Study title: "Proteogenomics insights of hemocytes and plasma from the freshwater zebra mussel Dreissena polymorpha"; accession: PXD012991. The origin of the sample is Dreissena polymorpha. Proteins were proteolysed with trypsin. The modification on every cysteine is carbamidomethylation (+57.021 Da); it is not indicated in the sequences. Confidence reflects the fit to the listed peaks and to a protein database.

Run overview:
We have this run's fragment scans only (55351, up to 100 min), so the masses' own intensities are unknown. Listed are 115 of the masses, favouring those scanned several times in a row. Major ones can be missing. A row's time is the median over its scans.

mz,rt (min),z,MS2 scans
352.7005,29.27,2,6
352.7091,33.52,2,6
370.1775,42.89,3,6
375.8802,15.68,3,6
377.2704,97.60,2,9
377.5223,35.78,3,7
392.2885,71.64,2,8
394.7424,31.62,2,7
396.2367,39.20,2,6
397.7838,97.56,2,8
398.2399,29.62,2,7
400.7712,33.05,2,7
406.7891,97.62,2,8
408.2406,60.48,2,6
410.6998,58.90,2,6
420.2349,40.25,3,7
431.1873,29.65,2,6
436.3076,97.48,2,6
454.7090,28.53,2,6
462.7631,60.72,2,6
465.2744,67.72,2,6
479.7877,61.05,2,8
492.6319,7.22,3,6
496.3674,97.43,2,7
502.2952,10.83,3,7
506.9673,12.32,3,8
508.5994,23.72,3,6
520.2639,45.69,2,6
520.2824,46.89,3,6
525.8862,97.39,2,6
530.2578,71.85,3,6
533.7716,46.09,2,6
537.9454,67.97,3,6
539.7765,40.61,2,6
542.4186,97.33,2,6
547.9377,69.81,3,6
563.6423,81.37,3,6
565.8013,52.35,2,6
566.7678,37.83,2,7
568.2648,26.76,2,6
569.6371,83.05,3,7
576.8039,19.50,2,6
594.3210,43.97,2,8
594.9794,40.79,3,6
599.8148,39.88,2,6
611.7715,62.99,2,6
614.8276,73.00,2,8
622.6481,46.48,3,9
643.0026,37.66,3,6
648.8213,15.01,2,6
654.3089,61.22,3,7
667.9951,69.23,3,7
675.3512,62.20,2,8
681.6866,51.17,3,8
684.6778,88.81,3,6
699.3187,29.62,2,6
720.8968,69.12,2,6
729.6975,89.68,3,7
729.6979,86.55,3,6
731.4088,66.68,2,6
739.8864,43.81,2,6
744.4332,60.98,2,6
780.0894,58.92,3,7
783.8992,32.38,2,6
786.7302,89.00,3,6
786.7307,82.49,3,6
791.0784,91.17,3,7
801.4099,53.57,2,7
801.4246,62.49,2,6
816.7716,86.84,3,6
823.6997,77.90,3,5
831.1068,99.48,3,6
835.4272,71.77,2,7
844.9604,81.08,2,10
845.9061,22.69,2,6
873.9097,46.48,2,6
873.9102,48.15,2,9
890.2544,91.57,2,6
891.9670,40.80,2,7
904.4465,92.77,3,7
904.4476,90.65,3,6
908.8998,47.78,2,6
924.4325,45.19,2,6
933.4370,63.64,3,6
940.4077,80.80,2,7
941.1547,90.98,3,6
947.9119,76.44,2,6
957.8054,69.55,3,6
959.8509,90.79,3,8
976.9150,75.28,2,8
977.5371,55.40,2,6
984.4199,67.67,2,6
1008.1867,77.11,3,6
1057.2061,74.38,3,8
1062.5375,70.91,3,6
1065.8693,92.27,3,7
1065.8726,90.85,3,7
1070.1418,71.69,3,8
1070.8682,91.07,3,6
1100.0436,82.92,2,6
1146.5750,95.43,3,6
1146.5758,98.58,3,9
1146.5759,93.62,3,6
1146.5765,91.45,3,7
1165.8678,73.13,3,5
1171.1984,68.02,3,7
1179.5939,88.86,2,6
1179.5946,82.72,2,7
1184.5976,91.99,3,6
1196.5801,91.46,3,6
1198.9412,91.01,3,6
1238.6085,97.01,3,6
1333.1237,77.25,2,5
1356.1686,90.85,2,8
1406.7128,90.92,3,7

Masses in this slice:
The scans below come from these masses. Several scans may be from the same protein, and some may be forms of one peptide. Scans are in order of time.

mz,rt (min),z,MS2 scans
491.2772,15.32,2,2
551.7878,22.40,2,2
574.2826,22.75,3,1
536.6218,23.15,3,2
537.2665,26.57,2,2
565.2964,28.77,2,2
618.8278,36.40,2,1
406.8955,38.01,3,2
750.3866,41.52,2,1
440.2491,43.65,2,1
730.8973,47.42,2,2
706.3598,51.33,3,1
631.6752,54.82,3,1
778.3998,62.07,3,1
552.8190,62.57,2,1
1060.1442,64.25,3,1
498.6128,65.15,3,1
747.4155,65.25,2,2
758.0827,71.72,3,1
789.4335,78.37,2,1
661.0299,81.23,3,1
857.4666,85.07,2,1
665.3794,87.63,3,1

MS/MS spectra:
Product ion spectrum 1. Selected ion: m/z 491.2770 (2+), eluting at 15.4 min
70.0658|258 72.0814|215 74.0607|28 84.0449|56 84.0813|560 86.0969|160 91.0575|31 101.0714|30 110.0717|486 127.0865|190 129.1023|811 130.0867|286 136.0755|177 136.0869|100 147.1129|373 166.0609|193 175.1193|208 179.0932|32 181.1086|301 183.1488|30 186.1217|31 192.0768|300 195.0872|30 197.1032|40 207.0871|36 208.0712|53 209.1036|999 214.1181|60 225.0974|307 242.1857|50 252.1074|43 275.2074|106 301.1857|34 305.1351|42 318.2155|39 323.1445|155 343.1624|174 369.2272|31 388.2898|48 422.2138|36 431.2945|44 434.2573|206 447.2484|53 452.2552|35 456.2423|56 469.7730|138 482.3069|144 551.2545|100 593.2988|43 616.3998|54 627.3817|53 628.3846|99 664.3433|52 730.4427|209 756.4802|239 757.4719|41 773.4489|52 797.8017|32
What each peak is: b2 = 209.1036, y1-H2O = 129.1023, imm(K-NH3) = 84.0813, imm(H) = 110.0717, y1 = 147.1129, a2 = 181.1086, y1-NH3 = 130.0867, imm(V) = 72.0814, internal NVE = 343.1624, imm(L/I) = 86.0969, b3 = 323.1445, b5 = 551.2545, imm(E-H2O) = 84.0449, internal NVEL = 456.2423, y7-NH3^2 = 447.2484, y6 = 773.4489, b6 = 664.3433, y3 = 431.2945, b3-H2O = 305.1351, y2 = 318.2155, b4 = 422.2138, y2-NH3 = 301.1857
Top candidate: AHNVELK[Carbamyl]K
Match confidence: highly likely, 90%

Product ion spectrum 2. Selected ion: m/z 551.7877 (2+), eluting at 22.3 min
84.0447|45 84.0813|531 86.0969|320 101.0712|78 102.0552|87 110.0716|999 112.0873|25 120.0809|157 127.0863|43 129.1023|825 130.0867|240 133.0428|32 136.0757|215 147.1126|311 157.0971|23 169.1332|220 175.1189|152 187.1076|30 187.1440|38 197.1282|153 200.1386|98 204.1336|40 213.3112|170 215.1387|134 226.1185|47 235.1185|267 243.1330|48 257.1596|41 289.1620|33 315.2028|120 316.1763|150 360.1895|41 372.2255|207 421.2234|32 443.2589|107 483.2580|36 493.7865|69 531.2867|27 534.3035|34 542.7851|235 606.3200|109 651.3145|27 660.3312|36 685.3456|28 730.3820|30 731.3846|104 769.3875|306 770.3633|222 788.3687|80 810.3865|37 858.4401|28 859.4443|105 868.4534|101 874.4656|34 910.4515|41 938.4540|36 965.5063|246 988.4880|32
What each peak is: imm(H) = 110.0716, y1-H2O = 129.1023, imm(K-NH3) = 84.0813, y1 = 147.1126, y7 = 769.3875, b2 = 235.1185, y9 = 965.5063, y1-NH3 = 130.0867, precursor-H2O^2 = 542.7851, b7-H2O = 770.3633, internal PV-CO = 169.1332, imm(Y) = 136.0757, y4 = 372.2255, internal PV = 197.1282, b3-H2O = 316.1763, y3 = 315.2028, y6 = 606.3200, y5 = 443.2589, y8 = 868.4534, y2-H2O = 200.1386, b7 = 788.3687, internal AGP = 226.1185, internal PVY = 360.1895, y9^2 = 483.2580, b9-H2O = 938.4540, internal PVYYAG = 651.3145
Top candidate: HPVYYAGPAK
Match confidence: almost certain, 99%

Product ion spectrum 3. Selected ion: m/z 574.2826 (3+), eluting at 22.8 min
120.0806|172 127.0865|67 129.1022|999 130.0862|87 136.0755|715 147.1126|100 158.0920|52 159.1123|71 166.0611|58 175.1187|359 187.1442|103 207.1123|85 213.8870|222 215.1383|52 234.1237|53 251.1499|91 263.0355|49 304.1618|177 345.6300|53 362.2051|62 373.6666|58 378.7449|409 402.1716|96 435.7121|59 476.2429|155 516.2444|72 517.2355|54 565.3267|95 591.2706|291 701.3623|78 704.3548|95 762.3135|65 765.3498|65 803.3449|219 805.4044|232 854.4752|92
What each peak is: y1-H2O = 129.1022, y5 = 591.2706, y7 = 805.4044, b7 = 803.3449, y4 = 476.2429, y1 = 147.1126, b7^2 = 402.1716, y6 = 704.3548, b2 = 251.1499, y1-NH3 = 130.0862, y3 = 362.2051, b6^2 = 373.6666
Top candidate: IHQHDDGLTLDNSQK
Match confidence: almost certain, 99%

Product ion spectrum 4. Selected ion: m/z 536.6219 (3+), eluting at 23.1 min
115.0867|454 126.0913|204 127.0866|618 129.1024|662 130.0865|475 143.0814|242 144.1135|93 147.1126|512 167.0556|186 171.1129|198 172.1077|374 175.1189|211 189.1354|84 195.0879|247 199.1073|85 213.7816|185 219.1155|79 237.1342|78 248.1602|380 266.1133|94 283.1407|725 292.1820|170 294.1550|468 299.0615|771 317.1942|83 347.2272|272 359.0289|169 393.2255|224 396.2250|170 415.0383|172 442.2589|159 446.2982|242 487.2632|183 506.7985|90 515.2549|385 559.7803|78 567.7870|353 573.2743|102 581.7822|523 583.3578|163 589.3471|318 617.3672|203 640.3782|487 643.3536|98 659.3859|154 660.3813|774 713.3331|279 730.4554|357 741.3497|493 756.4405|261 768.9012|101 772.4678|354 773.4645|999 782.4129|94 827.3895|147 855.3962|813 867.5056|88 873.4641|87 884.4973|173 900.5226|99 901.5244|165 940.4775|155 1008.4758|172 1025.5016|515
What each peak is: none
Top candidate: unidentified

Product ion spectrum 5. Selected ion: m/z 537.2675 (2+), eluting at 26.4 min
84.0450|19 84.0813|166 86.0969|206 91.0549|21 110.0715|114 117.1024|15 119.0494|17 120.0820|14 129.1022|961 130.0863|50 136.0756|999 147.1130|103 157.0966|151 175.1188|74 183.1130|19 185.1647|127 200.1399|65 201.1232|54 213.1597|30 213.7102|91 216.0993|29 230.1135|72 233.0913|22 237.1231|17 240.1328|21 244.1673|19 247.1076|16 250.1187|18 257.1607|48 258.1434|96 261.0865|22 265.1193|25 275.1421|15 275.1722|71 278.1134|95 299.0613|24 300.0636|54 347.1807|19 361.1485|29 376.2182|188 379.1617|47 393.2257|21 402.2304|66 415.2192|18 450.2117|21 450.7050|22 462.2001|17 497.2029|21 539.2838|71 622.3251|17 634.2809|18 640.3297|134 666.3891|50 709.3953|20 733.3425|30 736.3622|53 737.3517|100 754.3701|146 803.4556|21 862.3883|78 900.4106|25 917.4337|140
What each peak is: imm(Y) = 136.0756, a2 = 129.1022, y3 = 376.2182, imm(K-NH3) = 84.0813, b2 = 157.0966, y6 = 754.3701, y7 = 917.4337, y5 = 640.3297, y1 = 147.1130, y6-NH3 = 737.3517, y2-NH3 = 258.1434, internal YN = 278.1134, internal TQ = 230.1135, y2 = 275.1722, y4 = 539.2838, y6-H2O = 736.3622, y1-NH3 = 130.0863, y2-H2O = 257.1607, internal YNT = 379.1617, internal NT = 216.0993, internal YNT-H2O = 361.1485, internal TY = 265.1193, y7-NH3 = 900.4106, y7-NH3^2 = 450.7050, y7-H2O^2 = 450.2117, imm(Q-NH3) = 84.0450, internal YN-CO = 250.1187, internal TY-CO = 237.1231, y5-H2O = 622.3251, internal TY-H2O = 247.1076
Top candidate: GVYNTYTQK
Match confidence: almost certain, 99%

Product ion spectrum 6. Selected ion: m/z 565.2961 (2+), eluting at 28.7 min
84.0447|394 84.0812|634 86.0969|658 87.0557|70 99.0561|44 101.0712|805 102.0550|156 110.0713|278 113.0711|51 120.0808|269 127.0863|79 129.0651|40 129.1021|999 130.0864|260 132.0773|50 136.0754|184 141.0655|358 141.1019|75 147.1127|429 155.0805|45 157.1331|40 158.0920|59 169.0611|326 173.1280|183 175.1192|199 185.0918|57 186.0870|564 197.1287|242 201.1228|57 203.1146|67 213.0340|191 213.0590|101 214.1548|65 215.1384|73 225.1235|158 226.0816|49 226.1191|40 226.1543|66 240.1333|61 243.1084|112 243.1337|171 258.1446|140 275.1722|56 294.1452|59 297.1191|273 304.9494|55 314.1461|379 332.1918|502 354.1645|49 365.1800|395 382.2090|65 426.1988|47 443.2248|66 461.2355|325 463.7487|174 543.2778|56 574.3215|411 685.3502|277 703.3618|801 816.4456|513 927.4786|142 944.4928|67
What each peak is: y1-H2O = 129.1021, imm(Q) = 101.0712, y6 = 703.3618, imm(L/I) = 86.0969, imm(K-NH3) = 84.0812, b2 = 186.0870, y7 = 816.4456, y3 = 332.1918, y1 = 147.1127, y5 = 574.3215, imm(E-H2O) = 84.0447, b3 = 314.1461, b2-NH3 = 169.0611, y4 = 461.2355, y6-H2O = 685.3502, b3-NH3 = 297.1191, y1-NH3 = 130.0864, y8-H2O^2 = 463.7487, internal IE = 243.1337, internal IE-H2O = 225.1235, imm(E) = 102.0550, y8-NH3 = 927.4786, y2-NH3 = 258.1446, internal NQ = 243.1084, internal IE-CO = 215.1384, imm(N) = 87.0557, y4-H2O = 443.2248, a2 = 158.0920, y2 = 275.1722
Top candidate: ANQIEIEGQK
Match confidence: almost certain, 99%

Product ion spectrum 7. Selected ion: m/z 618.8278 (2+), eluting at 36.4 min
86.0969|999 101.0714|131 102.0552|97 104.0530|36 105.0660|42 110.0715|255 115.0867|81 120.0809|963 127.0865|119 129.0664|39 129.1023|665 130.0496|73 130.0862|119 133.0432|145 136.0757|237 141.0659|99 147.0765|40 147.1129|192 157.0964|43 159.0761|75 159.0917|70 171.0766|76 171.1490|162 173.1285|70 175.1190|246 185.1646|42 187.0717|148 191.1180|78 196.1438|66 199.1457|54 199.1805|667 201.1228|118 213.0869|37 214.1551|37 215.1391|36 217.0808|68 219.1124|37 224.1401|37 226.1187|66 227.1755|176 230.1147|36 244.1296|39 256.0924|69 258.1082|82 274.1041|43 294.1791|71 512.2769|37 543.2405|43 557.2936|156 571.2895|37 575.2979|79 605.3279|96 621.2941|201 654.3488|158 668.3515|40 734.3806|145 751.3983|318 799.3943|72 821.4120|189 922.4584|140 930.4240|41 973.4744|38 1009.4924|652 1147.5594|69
What each peak is: imm(L/I) = 86.0969, a2 = 199.1805, y10 = 1009.4924, y1 = 175.1190, y6 = 621.2941, y8 = 821.4120, b2 = 227.1755, y7 = 734.3806, y9 = 922.4584
Top candidate: LISTSLSNTGSR isolated at M+1
Match confidence: highly likely, 90%

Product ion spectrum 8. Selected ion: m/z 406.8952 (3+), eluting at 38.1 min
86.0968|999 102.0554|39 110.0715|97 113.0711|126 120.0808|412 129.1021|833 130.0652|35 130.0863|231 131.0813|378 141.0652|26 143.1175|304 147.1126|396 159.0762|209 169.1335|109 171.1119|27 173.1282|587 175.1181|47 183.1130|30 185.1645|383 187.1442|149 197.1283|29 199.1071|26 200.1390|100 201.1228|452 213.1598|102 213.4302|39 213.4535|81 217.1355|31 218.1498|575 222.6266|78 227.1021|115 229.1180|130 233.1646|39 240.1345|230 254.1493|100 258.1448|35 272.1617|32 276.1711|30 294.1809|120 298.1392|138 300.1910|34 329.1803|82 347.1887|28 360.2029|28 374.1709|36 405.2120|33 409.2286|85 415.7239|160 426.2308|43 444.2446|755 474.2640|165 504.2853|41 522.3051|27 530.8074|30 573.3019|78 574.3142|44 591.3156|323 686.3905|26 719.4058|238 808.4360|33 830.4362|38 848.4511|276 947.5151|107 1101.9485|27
What each peak is: imm(L/I) = 86.0968, y1-H2O = 129.1021, y4 = 444.2446, y2 = 218.1498, y2-NH3 = 201.1228, imm(F) = 120.0808, y1 = 147.1126, internal LV-CO = 185.1645, a2 = 131.0813, y5 = 591.3156, y7 = 848.4511, y6 = 719.4058, y1-NH3 = 130.0863, internal EK-H2O = 240.1345, b2 = 159.0762, y8^2 = 474.2640, y7-H2O^2 = 415.7239, internal PEA = 298.1392, internal VE = 229.1180, internal PE = 227.1021, y8 = 947.5151, internal LV = 213.1598, b3-H2O = 254.1493, y2-H2O = 200.1390, y3-H2O = 329.1803, y4^2 = 222.6266, y5-H2O = 573.3019, y10^2 = 574.3142, y4-H2O = 426.2308, imm(E) = 102.0554, y7-H2O = 830.4362, internal FPE = 374.1709, internal EK = 258.1448, internal SLV = 300.1910, internal EKF = 405.2120, b3 = 272.1617, y9^2 = 530.8074, internal KF = 276.1711, y3 = 347.1887, y6^2 = 360.2029, b2-H2O = 141.0652, internal PE-CO = 199.1071
Top candidate: ASLVEKFPEAK
Match confidence: almost certain, 99%

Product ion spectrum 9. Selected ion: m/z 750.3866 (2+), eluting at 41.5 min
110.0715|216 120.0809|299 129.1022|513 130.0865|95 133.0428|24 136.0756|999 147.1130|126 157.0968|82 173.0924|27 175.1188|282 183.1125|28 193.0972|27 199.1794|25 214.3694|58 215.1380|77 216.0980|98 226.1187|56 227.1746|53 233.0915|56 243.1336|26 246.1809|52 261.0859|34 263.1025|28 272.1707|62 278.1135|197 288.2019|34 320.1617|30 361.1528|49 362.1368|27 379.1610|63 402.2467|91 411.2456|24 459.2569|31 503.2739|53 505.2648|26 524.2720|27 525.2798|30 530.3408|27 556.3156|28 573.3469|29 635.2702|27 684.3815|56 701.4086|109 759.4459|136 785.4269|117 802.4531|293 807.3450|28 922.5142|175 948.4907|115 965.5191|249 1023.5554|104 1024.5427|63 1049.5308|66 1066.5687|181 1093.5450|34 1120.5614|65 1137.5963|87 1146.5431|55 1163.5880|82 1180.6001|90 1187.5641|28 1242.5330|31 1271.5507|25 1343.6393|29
Against scan 5, this peptide measures about 426.24 Da heavier. Recurring here: that scan's b2. Moved by the same mass: scan 5's y1 to 573.3469 (y4 here), y2 to 701.4086 (y5 here), y3 to 802.4531 (y6 here), y4 to 965.5191 (y7 here), y5 to 1066.5687 (y8 here).
What each peak is: imm(Y) = 136.0756, a2 = 129.1022, y6 = 802.4531, y1 = 175.1188, y7 = 965.5191, internal YN = 278.1135, y8 = 1066.5687, y6-NH3 = 785.4269, y7-NH3 = 948.4907, y5 = 701.4086, internal NT = 216.0980, y3 = 402.2467, y9 = 1180.6001, b2 = 157.0968, y9-NH3 = 1163.5880, y8-NH3 = 1049.5308, internal YNT = 379.1610, y5-NH3 = 684.3815, internal YNT-H2O = 361.1528, y2 = 288.2019, b3 = 320.1617, y8-NH3^2 = 525.2798, y4 = 573.3469, y4-NH3 = 556.3156
Top candidate: GVYNTYTQK[Carbamyl]NLR
Match confidence: highly likely, 90%

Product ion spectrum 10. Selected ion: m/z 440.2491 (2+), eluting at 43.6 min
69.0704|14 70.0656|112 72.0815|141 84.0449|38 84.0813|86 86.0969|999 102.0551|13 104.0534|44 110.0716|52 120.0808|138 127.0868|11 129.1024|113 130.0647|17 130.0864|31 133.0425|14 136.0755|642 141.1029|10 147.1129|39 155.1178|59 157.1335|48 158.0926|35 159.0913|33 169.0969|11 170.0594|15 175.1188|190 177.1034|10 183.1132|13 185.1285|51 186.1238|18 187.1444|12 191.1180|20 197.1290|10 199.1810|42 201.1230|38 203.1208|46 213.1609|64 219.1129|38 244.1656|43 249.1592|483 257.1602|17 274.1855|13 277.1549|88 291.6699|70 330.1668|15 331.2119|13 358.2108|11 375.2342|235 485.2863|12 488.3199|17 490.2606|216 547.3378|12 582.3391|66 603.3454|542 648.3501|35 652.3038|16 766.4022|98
What each peak is: imm(L/I) = 86.0969, imm(Y) = 136.0755, y5 = 603.3454, a2 = 249.1592, y3 = 375.2342, y4 = 490.2606, y1 = 175.1188, imm(V) = 72.0815, y6 = 766.4022, b2 = 277.1549, internal TV = 201.1230, y1-NH3 = 158.0926, y2-NH3 = 257.1602, internal IDT = 330.1668, internal TV-H2O = 183.1132, y2 = 274.1855, y3-NH3 = 358.2108
Top candidate: LYIDTVR
Match confidence: highly likely, 95%

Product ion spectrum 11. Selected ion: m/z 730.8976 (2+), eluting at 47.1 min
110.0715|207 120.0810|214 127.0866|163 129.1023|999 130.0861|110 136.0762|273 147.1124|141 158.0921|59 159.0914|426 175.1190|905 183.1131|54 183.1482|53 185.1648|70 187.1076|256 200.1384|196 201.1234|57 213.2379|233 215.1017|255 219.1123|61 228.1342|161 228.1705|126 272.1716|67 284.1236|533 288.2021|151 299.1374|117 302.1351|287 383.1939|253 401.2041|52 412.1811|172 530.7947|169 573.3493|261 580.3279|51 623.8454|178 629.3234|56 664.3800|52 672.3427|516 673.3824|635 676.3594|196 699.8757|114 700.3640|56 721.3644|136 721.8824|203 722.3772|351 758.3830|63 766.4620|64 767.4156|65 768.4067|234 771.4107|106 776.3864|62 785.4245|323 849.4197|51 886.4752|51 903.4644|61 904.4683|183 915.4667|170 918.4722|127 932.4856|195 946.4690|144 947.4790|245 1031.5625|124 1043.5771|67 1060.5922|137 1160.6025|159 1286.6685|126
What each peak is: y1 = 175.1190, y11^2 = 673.3824, b3-H2O = 284.1236, precursor-NH3^2 = 722.3772, y6 = 785.4245, b3 = 302.1351, y4 = 573.3493, a2 = 187.1076, b2 = 215.1017, b4-H2O = 383.1939, y6-NH3 = 768.4067, imm(F) = 120.0810, precursor-H2O^2 = 721.8824, b6 = 676.3594, y7 = 932.4856, y10^2 = 623.8454, y7-NH3 = 915.4667, y8^2 = 530.7947, y8 = 1060.5922, b11 = 1286.6685, internal VK = 228.1705, y8-NH3 = 1043.5771, y6-H2O = 767.4156, y1-NH3 = 158.0921, y11-H2O^2 = 664.3800, b4 = 401.2041, y9^2 = 580.3279
Top candidate: DVSVKFPDELRR
Match confidence: almost certain, 99%

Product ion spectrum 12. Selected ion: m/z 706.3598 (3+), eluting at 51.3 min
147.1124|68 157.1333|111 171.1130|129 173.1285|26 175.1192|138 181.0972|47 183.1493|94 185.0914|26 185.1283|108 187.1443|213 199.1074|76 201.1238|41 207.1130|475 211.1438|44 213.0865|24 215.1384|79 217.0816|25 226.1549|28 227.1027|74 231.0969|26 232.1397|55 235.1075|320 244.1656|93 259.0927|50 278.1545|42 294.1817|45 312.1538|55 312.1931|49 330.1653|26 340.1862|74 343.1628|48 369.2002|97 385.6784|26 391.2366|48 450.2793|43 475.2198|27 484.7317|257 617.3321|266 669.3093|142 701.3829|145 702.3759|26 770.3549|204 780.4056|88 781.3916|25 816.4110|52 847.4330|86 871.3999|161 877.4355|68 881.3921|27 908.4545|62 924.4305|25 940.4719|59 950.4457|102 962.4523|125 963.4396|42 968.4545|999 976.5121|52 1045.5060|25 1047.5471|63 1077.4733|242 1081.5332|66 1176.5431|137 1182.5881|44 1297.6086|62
What each peak is: y7 = 770.3549, y8 = 871.3999, y6 = 669.3093, y1 = 175.1192, a2 = 157.1333, b2 = 185.1283, y3 = 369.2002, a3 = 244.1656, y2 = 232.1397, b9-NH3 = 976.5121, y7^2 = 385.6784
Top candidate: LASTKYLDTLHTTGNEHGR isolated at M+3
Match confidence: highly likely, 85%

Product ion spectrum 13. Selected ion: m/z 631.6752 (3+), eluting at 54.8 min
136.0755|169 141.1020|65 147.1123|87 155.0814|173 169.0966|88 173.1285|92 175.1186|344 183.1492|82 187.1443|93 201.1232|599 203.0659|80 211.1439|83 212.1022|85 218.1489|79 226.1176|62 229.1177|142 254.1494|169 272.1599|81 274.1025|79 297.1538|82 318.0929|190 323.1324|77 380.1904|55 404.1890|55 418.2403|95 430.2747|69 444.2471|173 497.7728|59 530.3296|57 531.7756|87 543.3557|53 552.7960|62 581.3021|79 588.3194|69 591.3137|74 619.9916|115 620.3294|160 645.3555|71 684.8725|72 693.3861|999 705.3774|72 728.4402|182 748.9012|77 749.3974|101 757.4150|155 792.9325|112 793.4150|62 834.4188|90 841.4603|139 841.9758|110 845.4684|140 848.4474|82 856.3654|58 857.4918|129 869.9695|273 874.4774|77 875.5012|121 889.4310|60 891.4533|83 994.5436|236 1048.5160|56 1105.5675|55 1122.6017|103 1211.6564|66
What each peak is: y13^2 = 693.3861, y1 = 175.1186, y17^2 = 869.9695, b2 = 155.0814, y14^2 = 757.4150, y16^2 = 841.4603, y15^2 = 792.9325, y14-NH3^2 M+1 = 749.3974, y10^2 = 531.7756, b3 = 212.1022, internal PAQ = 297.1538, y14-NH3^2 = 748.9012, y13-NH3^2 = 684.8725, y11^2 = 588.3194, internal GPA = 226.1176, y8-NH3 = 889.4310, b5 = 380.1904, y4 = 404.1890
Top candidate: GPGPAQPLLGVGFQR[Methyl]GGDR
Match confidence: more likely than not, 70%
Also possible: GPGPAQPLLGVGFQRGGD[Methyl]R [less likely, 10%]
The site of the modification is ambiguous.

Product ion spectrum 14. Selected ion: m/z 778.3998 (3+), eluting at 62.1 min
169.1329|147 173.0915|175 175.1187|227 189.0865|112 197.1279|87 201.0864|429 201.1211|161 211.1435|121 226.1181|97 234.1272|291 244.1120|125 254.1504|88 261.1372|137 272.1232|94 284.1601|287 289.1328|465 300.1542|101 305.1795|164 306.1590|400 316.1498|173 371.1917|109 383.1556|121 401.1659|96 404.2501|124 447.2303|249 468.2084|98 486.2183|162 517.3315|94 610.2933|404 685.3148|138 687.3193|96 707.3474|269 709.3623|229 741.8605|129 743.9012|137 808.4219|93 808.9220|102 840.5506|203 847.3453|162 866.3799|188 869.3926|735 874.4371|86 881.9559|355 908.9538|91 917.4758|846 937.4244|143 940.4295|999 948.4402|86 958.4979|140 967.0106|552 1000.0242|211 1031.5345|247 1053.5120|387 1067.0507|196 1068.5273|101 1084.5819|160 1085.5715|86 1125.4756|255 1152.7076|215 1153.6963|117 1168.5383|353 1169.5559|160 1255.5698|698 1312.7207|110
What each peak is: y15^2 = 917.4758, y16^2 = 967.0106, b2 = 201.0864, y14^2 = 881.9559, y17^2 = 1031.5345, y1 = 175.1187, y18^2 = 1067.0507, a2 = 173.0915, internal EELN = 486.2183, y16-NH3^2 = 958.4979, y12^2 = 743.9012, b4-H2O = 383.1556, internal AAEV = 371.1917, y13^2 M+1 = 808.9220, internal AEV = 300.1542, b4 = 401.1659, b3 = 272.1232, y13^2 = 808.4219, y15-NH3^2 = 908.9538
Top candidate: EAAEVAFENRSEEELNKVLR
Match confidence: highly likely, 90%

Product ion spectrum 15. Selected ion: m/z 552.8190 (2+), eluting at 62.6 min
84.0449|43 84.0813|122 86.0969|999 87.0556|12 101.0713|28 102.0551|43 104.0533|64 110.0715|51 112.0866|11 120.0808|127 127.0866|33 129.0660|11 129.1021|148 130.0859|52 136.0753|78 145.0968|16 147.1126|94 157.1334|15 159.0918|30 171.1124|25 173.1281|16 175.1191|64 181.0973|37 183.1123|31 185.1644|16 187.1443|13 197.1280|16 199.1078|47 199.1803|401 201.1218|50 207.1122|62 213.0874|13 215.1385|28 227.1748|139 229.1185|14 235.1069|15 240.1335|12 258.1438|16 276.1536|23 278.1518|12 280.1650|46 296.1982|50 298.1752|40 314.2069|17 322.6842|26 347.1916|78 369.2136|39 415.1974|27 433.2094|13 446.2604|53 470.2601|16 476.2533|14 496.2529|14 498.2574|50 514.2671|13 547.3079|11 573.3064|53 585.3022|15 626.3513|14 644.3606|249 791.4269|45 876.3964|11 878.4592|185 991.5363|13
What each peak is: imm(L/I) = 86.0969, a2 = 199.1803, y6 = 644.3606, y8 = 878.4592, y1-H2O = 129.1021, b2 = 227.1748, imm(F) = 120.0808, imm(K-NH3) = 84.0813, y1 = 147.1126, y3 = 347.1916, internal SF-CO = 207.1122, y4 = 446.2604, y1-NH3 = 130.0859, internal PTVAE = 498.2574, b3-H2O = 296.1982, internal LS = 201.1218, internal PT = 199.1078, internal PTV-H2O = 280.1650, y7 = 791.4269, imm(E) = 102.0551, imm(E-H2O) = 84.0449, internal PTV = 298.1752, internal PTVA = 369.2136, internal PT-H2O = 181.0973, internal LS-H2O = 183.1123, y6^2 = 322.6842, internal VA = 171.1124, y2 = 276.1536, b3 = 314.2069, internal LS-CO = 173.1281, y2-H2O = 258.1438, internal SF = 235.1069, y6-H2O = 626.3513, internal SFPT = 433.2094, y9 = 991.5363, y5 = 547.3079
Top candidate: LLSFPTVAEK
Match confidence: almost certain, 99%

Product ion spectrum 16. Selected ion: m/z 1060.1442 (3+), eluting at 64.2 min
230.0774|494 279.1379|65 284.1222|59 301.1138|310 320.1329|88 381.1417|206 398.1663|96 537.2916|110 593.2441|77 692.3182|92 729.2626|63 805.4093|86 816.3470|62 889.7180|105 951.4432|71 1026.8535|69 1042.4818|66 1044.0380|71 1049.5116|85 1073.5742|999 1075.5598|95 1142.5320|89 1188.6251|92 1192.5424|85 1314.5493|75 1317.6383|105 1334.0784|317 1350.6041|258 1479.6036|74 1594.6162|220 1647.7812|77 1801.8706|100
What each peak is: y9 = 1073.5742, b2 = 230.0774, y23^2 = 1334.0784, b3 = 301.1138, b4-NH3 = 381.1417, y9^2 = 537.2916, y11 = 1317.6383, b4 = 398.1663, y20^2 = 1192.5424, internal PAD = 284.1222
Top candidate: DNAPLPADTNDDEYSEIEDPNELRGPYK isolated at M+1
Match confidence: highly likely, 90%

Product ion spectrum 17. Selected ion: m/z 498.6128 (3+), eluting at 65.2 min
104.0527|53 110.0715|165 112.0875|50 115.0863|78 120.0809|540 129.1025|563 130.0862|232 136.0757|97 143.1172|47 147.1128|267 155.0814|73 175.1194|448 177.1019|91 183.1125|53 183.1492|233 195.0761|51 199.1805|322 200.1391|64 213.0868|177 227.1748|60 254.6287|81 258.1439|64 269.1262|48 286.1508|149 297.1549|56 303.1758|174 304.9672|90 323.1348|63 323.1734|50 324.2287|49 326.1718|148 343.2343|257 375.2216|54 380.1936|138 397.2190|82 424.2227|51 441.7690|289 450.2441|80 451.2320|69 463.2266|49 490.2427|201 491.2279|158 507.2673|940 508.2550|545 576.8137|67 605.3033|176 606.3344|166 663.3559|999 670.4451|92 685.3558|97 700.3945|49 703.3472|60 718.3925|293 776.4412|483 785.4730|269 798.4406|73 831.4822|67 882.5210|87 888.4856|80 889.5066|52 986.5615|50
What each peak is: y6 = 663.3559, y4 = 507.2673, b6 = 508.2550, imm(F) = 120.0809, y7 = 776.4412, y1 = 175.1194, internal LL-CO = 199.1805, b8 = 718.3925, b6-H2O = 490.2427, b7 = 605.3033, y2 = 303.1758, y5 = 606.3344, b6-NH3 = 491.2279, y2-NH3 = 286.1508, b5 = 380.1936, y3 = 450.2441, b10 = 888.4856, b2 = 155.0814, internal PGPAQ = 451.2320, b9 = 831.4822, internal LL = 227.1748, internal PAQ = 297.1549, y9 = 986.5615, internal PGPA = 323.1734, imm(R-NH3) = 112.0875, internal PLL = 324.2287
Top candidate: GPGPAQPLLGVGFQR
Match confidence: almost certain, 99%

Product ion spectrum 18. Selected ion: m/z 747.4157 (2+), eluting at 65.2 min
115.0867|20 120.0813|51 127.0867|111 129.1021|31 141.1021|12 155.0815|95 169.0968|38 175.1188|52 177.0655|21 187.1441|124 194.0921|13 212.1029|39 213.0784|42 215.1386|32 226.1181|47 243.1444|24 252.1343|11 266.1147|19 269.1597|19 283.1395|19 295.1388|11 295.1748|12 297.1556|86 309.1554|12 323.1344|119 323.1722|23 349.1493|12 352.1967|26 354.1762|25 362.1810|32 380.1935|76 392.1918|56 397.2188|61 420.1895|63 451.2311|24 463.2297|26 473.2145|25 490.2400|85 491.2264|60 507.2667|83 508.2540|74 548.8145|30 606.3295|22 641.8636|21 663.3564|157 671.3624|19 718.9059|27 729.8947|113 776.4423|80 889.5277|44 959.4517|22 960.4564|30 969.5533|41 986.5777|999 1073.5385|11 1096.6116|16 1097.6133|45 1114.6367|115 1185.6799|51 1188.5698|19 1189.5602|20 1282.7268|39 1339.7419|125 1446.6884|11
The same neutral mass as scan 17, at another charge and at about the same time. Shared peaks include scan 17's b5, b6, y1, y4, y5, y6, y7 and y9.
What each peak is: y9 = 986.5777, y6 = 663.3564, y13 = 1339.7419, y10 = 1114.6367, a2 = 127.0867, b2 = 155.0815, internal PAQ = 297.1556, b6-H2O = 490.2400, y4 = 507.2667, y7 = 776.4423, b5 = 380.1935, b6 = 508.2540, b6-NH3 = 491.2264, y1 = 175.1188, y11 = 1185.6799, imm(F) = 120.0813, internal QP = 226.1181, y10-NH3 = 1097.6133, y8 = 889.5277, b11-H2O = 969.5533, y12 = 1282.7268, b3 = 212.1029, internal PA = 169.0968, b5-H2O = 362.1810, y14^2 = 718.9059, a5 = 352.1967, internal GPAQ = 354.1762, internal PGPAQ = 451.2311, internal PGPA = 323.1722, y5 = 606.3295, y12^2 = 641.8636, b3-H2O = 194.0921, b4 = 309.1554, internal PA-CO = 141.1021, internal PGP = 252.1343
Top candidate: GPGPAQPLLGVGFQR
Match confidence: almost certain, 99%

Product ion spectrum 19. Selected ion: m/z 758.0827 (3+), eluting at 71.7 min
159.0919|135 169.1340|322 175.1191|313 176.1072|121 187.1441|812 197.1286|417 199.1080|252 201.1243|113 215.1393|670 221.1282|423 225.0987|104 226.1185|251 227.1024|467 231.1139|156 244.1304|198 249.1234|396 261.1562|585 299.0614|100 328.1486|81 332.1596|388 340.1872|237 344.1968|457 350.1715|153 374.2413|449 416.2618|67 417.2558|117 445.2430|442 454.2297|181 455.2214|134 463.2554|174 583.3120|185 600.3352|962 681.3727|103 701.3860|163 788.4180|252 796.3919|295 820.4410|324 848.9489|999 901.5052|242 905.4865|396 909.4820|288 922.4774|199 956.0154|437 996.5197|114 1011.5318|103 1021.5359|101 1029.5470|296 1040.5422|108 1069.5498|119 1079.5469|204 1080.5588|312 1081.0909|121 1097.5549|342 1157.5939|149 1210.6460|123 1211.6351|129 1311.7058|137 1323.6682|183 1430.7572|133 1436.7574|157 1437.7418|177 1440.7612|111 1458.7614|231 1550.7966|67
What each peak is: y15^2 = 848.9489, y5 = 600.3352, a2 = 187.1441, b2 = 215.1393, y2 = 261.1562, internal PE = 227.1024, b3-H2O = 344.1968, y3 = 374.2413, b4-H2O = 445.2430, y17^2 = 956.0154, internal TF-CO = 221.1282, b2-H2O = 197.1286, internal TF = 249.1234, y16^2 = 905.4865, internal TFT-H2O = 332.1596, y14^2 = 820.4410, y18^2 = 1029.5470, internal TP = 199.1080, y7 = 788.4180, y8 = 901.5052, internal PEL = 340.1872, y2-NH3 = 244.1304, y5-NH3 = 583.3120, internal PELN = 454.2297, b4 = 463.2554, y6 = 701.3860, internal TF-H2O = 231.1139, internal TFT = 350.1715, internal LS = 201.1243, internal TPE = 328.1486
Top candidate: ITFTIGPIRQEDLSTPELNK
Match confidence: highly likely, 90%

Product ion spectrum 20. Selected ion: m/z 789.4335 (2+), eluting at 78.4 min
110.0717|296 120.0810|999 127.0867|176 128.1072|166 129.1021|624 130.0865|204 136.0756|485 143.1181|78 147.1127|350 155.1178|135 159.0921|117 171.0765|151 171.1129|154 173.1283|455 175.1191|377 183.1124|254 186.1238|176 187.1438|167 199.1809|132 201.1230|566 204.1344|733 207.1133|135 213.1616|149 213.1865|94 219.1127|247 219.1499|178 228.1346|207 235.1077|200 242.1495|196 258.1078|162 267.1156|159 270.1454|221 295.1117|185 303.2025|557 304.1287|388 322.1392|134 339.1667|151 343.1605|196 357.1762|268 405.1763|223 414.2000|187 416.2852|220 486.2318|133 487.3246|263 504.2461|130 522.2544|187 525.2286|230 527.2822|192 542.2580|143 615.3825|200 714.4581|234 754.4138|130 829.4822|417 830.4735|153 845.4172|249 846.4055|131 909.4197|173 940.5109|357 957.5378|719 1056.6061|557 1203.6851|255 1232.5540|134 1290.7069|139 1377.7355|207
What each peak is: imm(F) = 120.0810, y2 = 204.1344, y9 = 957.5378, y1-H2O = 129.1021, b2 = 201.1230, y3 = 303.2025, y10 = 1056.6061, a2 = 173.1283, y8 = 829.4822, internal SSF-H2O = 304.1287, y9-NH3 = 940.5109, y1 = 147.1127, b4-H2O = 357.1762, y5 = 487.3246, b2-H2O = 183.1124, y7 = 714.4581, b3-H2O = 270.1454, y4 = 416.2852, internal VQ = 228.1346, y13 = 1377.7355, y1-NH3 = 130.0865, internal SF = 235.1077, y6 = 615.3825, internal VQD = 343.1605, b5 = 522.2544, internal DVQA = 414.2000, y2-H2O = 186.1238, internal IV = 213.1616, y12 = 1290.7069, internal SF-CO = 207.1133, internal SSF = 322.1392, b8-H2O = 846.4055, b5-H2O = 504.2461
Top candidate: VTSSFVQDVQAIVGK
Match confidence: almost certain, 99%

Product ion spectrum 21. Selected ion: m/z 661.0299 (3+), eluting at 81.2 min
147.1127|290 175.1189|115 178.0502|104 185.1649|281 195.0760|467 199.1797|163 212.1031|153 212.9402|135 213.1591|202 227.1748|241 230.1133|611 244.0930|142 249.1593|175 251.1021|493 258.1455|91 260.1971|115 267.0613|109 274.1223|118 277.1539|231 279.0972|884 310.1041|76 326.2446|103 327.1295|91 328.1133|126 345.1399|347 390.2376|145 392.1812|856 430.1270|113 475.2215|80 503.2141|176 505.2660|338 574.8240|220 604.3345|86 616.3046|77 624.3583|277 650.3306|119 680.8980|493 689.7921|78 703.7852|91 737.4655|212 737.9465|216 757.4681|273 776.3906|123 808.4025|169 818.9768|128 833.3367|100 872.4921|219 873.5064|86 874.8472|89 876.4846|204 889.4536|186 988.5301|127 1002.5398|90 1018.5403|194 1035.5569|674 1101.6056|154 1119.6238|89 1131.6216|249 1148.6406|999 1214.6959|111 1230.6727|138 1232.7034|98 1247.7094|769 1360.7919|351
What each peak is: y9 = 1148.6406, internal DY = 279.0972, internal DYL = 392.1812, y10 = 1247.7094, y8 = 1035.5569, b2 = 230.1133, y11^2 = 680.8980, internal DY-CO = 251.1021, y11 = 1360.7919, b3 = 345.1399, internal DYLL = 505.2660, y1 = 147.1127, internal LV-CO = 185.1649, y10^2 = 624.3583, y6 = 757.4681, y9-NH3 = 1131.6216, internal LL = 227.1748, internal YL = 277.1539, y9^2 = 574.8240, y7 = 872.4921, y14^2 = 876.4846, internal LV = 213.1591, internal YL-CO = 249.1593, internal LL-CO = 199.1797, b2-H2O = 212.1031, internal YLL = 390.2376, internal QD = 244.0930, y10-NH3 = 1230.6727, y13^2 = 818.9768, b3-NH3 = 328.1133, y2 = 260.1971, internal LLV = 326.2446, b3-H2O = 327.1295
Top candidate: TQDYLLVLYDRLNNLK
Match confidence: almost certain, 99%

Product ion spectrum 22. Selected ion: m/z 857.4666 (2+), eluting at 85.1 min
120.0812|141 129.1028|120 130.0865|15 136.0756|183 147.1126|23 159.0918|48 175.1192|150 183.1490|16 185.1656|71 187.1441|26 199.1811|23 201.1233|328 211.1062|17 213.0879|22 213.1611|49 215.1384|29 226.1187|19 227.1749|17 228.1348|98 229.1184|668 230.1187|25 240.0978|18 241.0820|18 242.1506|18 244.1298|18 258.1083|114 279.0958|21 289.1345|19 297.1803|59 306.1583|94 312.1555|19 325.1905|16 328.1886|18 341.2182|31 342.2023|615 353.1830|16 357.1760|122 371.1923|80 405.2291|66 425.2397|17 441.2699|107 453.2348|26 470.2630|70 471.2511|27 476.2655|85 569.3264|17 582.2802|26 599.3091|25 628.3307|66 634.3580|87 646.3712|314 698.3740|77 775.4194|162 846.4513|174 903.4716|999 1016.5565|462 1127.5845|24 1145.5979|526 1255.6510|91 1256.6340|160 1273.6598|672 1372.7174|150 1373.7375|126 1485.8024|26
What each peak is: y9 = 903.4716, y12 = 1273.6598, b2 = 229.1184, b3 = 342.2023, y11 = 1145.5979, y10 = 1016.5565, a2 = 201.1233, y6 = 646.3712, y8 = 846.4513, y7 = 775.4194, y12-NH3 = 1256.6340, y13 = 1372.7174, y1 = 175.1192, internal VQE = 357.1760, internal QE = 258.1083, b4 = 441.2699, internal VQ = 228.1348, y2 = 306.1583, y12-H2O = 1255.6510, y4 = 476.2655, internal QEI = 371.1923, b6 = 698.3740, internal LV-CO = 185.1656, internal LVQE = 470.2630, y12-H2O^2 = 628.3307, y3 = 405.2291, internal LV = 213.1611, internal LVQ = 341.2182, y14 = 1485.8024, y11-H2O = 1127.5845, internal LL-CO = 199.1811, y2-NH3 = 289.1345, internal IGA = 242.1506, internal QE-H2O = 240.0978, internal LL = 227.1749, b2-H2O = 211.1062, b5 = 569.3264, internal QEI-H2O = 353.1830
Top candidate: DLLVQEIGAEGLAVMR
Match confidence: almost certain, 99%

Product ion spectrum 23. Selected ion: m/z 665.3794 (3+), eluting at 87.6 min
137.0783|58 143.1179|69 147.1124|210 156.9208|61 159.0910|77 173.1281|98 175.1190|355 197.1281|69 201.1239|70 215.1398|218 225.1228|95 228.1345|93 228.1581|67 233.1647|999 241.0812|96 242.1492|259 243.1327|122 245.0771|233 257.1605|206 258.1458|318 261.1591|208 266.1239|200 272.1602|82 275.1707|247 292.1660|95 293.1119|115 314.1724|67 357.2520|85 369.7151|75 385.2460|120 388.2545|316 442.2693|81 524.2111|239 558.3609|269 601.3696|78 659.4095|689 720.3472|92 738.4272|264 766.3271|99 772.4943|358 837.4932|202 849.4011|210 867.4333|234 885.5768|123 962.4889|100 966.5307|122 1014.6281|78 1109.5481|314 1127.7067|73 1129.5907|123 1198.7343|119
What each peak is: a2 = 233.1647, y6 = 659.4095, y7 = 772.4943, y2-NH3 = 258.1458, y3 = 388.2545, b9 = 1109.5481, y5 = 558.3609, internal IQ = 242.1492, y2 = 275.1707, b7 = 867.4333, internal DE = 245.0771, internal LT = 215.1398, y1 = 147.1124, b7-H2O = 849.4011, b2 = 261.1591, y2-H2O = 257.1605, y8 = 885.5768, internal LE = 243.1327, internal ILTG = 385.2460, y11 = 1198.7343, internal EY = 293.1119, b8-H2O = 962.4889, internal YK = 292.1660, internal LE-H2O = 225.1228, internal LTG = 272.1602, internal KALE = 442.2693, y9 = 1014.6281, y10 = 1127.7067, internal LT-H2O = 197.1281, internal ALE = 314.1724
Top candidate: FLDEYKALEILTGIIQK
Match confidence: almost certain, 99%

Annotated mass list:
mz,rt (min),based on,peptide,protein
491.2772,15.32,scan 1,AHNVELK[Carbamyl]K,Uncharacterized protein (A0A9D4M8K8)
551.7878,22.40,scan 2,HPVYYAGPAK,fumarate hydratase (A0A9D3Y1U5)
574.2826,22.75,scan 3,IHQHDDGLTLDNSQK,Uncharacterized protein (A0A9D4EZP8)
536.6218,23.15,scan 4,no label,-
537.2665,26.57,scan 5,GVYNTYTQK,fumarate hydratase (A0A9D3Y1U5)
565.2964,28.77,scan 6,ANQIEIEGQK,Uncharacterized protein (A0A9D4M8K8)
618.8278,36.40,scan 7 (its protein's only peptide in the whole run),LISTSLSNTGSR isolated at M+1,Protein saal1 (A0A9D4MYV3) (rests on one peptide)
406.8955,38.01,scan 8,ASLVEKFPEAK,Uncharacterized protein (A0A9D4M8K8)
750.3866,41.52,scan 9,GVYNTYTQK[Carbamyl]NLR,fumarate hydratase (A0A9D3Y1U5)
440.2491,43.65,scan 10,LYIDTVR,beta-mannosidase (A0A9D3YNA2)
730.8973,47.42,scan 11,DVSVKFPDELRR,Uncharacterized protein (A0A9D4M8K8)
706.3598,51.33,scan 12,LASTKYLDTLHTTGNEHGR isolated at M+3,fumarate hydratase (A0A9D3Y1U5)
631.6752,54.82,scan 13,GPGPAQPLLGVGFQR[Methyl]GGDR (site uncertain),Uncharacterized protein (A0A9D4M8K8)
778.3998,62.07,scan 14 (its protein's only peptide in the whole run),EAAEVAFENRSEEELNKVLR,Vacuolar protein sorting-associated protein 16 homolog (A0A9D4BNX6) (rests on one peptide)
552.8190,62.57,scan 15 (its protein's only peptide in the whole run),LLSFPTVAEK,ArsA/GET3 Anion-transporting ATPase-like domain-containing protein (A0A9D4JES5) (rests on one peptide)
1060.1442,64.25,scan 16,DNAPLPADTNDDEYSEIEDPNELRGPYK isolated at M+1,Uncharacterized protein (A0A9D4EZP8)
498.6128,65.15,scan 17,GPGPAQPLLGVGFQR,Uncharacterized protein (A0A9D4M8K8)
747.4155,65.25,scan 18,GPGPAQPLLGVGFQR,Uncharacterized protein (A0A9D4M8K8)
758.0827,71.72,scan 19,ITFTIGPIRQEDLSTPELNK,Uncharacterized protein (A0A9D4M8K8)
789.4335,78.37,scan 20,VTSSFVQDVQAIVGK,"Probable D-lactate dehydrogenase, mitochondrial (A0A9D4IDV7)"
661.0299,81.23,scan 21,TQDYLLVLYDRLNNLK,Uncharacterized protein (A0A9D4M8K8)
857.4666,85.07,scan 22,DLLVQEIGAEGLAVMR,"Probable D-lactate dehydrogenase, mitochondrial (A0A9D4IDV7)"
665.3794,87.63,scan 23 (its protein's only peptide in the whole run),FLDEYKALEILTGIIQK,Protein saal1 (A0A9D4MYV3) (rests on one peptide)

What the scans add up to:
- Scans 1, 6, 8, 11, 13, 17, 18, 19 and 21: 8 peptides of Uncharacterized protein (DPMN_034226, A0A9D4M8K8). These scans cover residues 6-25, 62-77, 83-94, 101-108, 137-147, 177-186 and 226-244 of its 341 residues.
- Scans 2, 5, 9 and 12: 4 peptides of fumarate hydratase (DPMN_191874, A0A9D3Y1U5). These scans cover residues 164-175, 277-295 and 447-456 of its 571 residues.
- Scans 3 and 16: 2 peptides of Uncharacterized protein (DPMN_165453, A0A9D4EZP8). These scans cover residues 174-201 and 292-306 of its 347 residues.
- Scans 7 and 23: 2 peptides of Protein saal1 (DPMN_010487, A0A9D4MYV3). These scans cover residues 116-132 and 187-198 of its 622 residues.
- Scans 20 and 22: 2 peptides of Probable D-lactate dehydrogenase, mitochondrial (DPMN_171111, A0A9D4IDV7). These scans cover residues 13-27 and 437-452 of its 471 residues.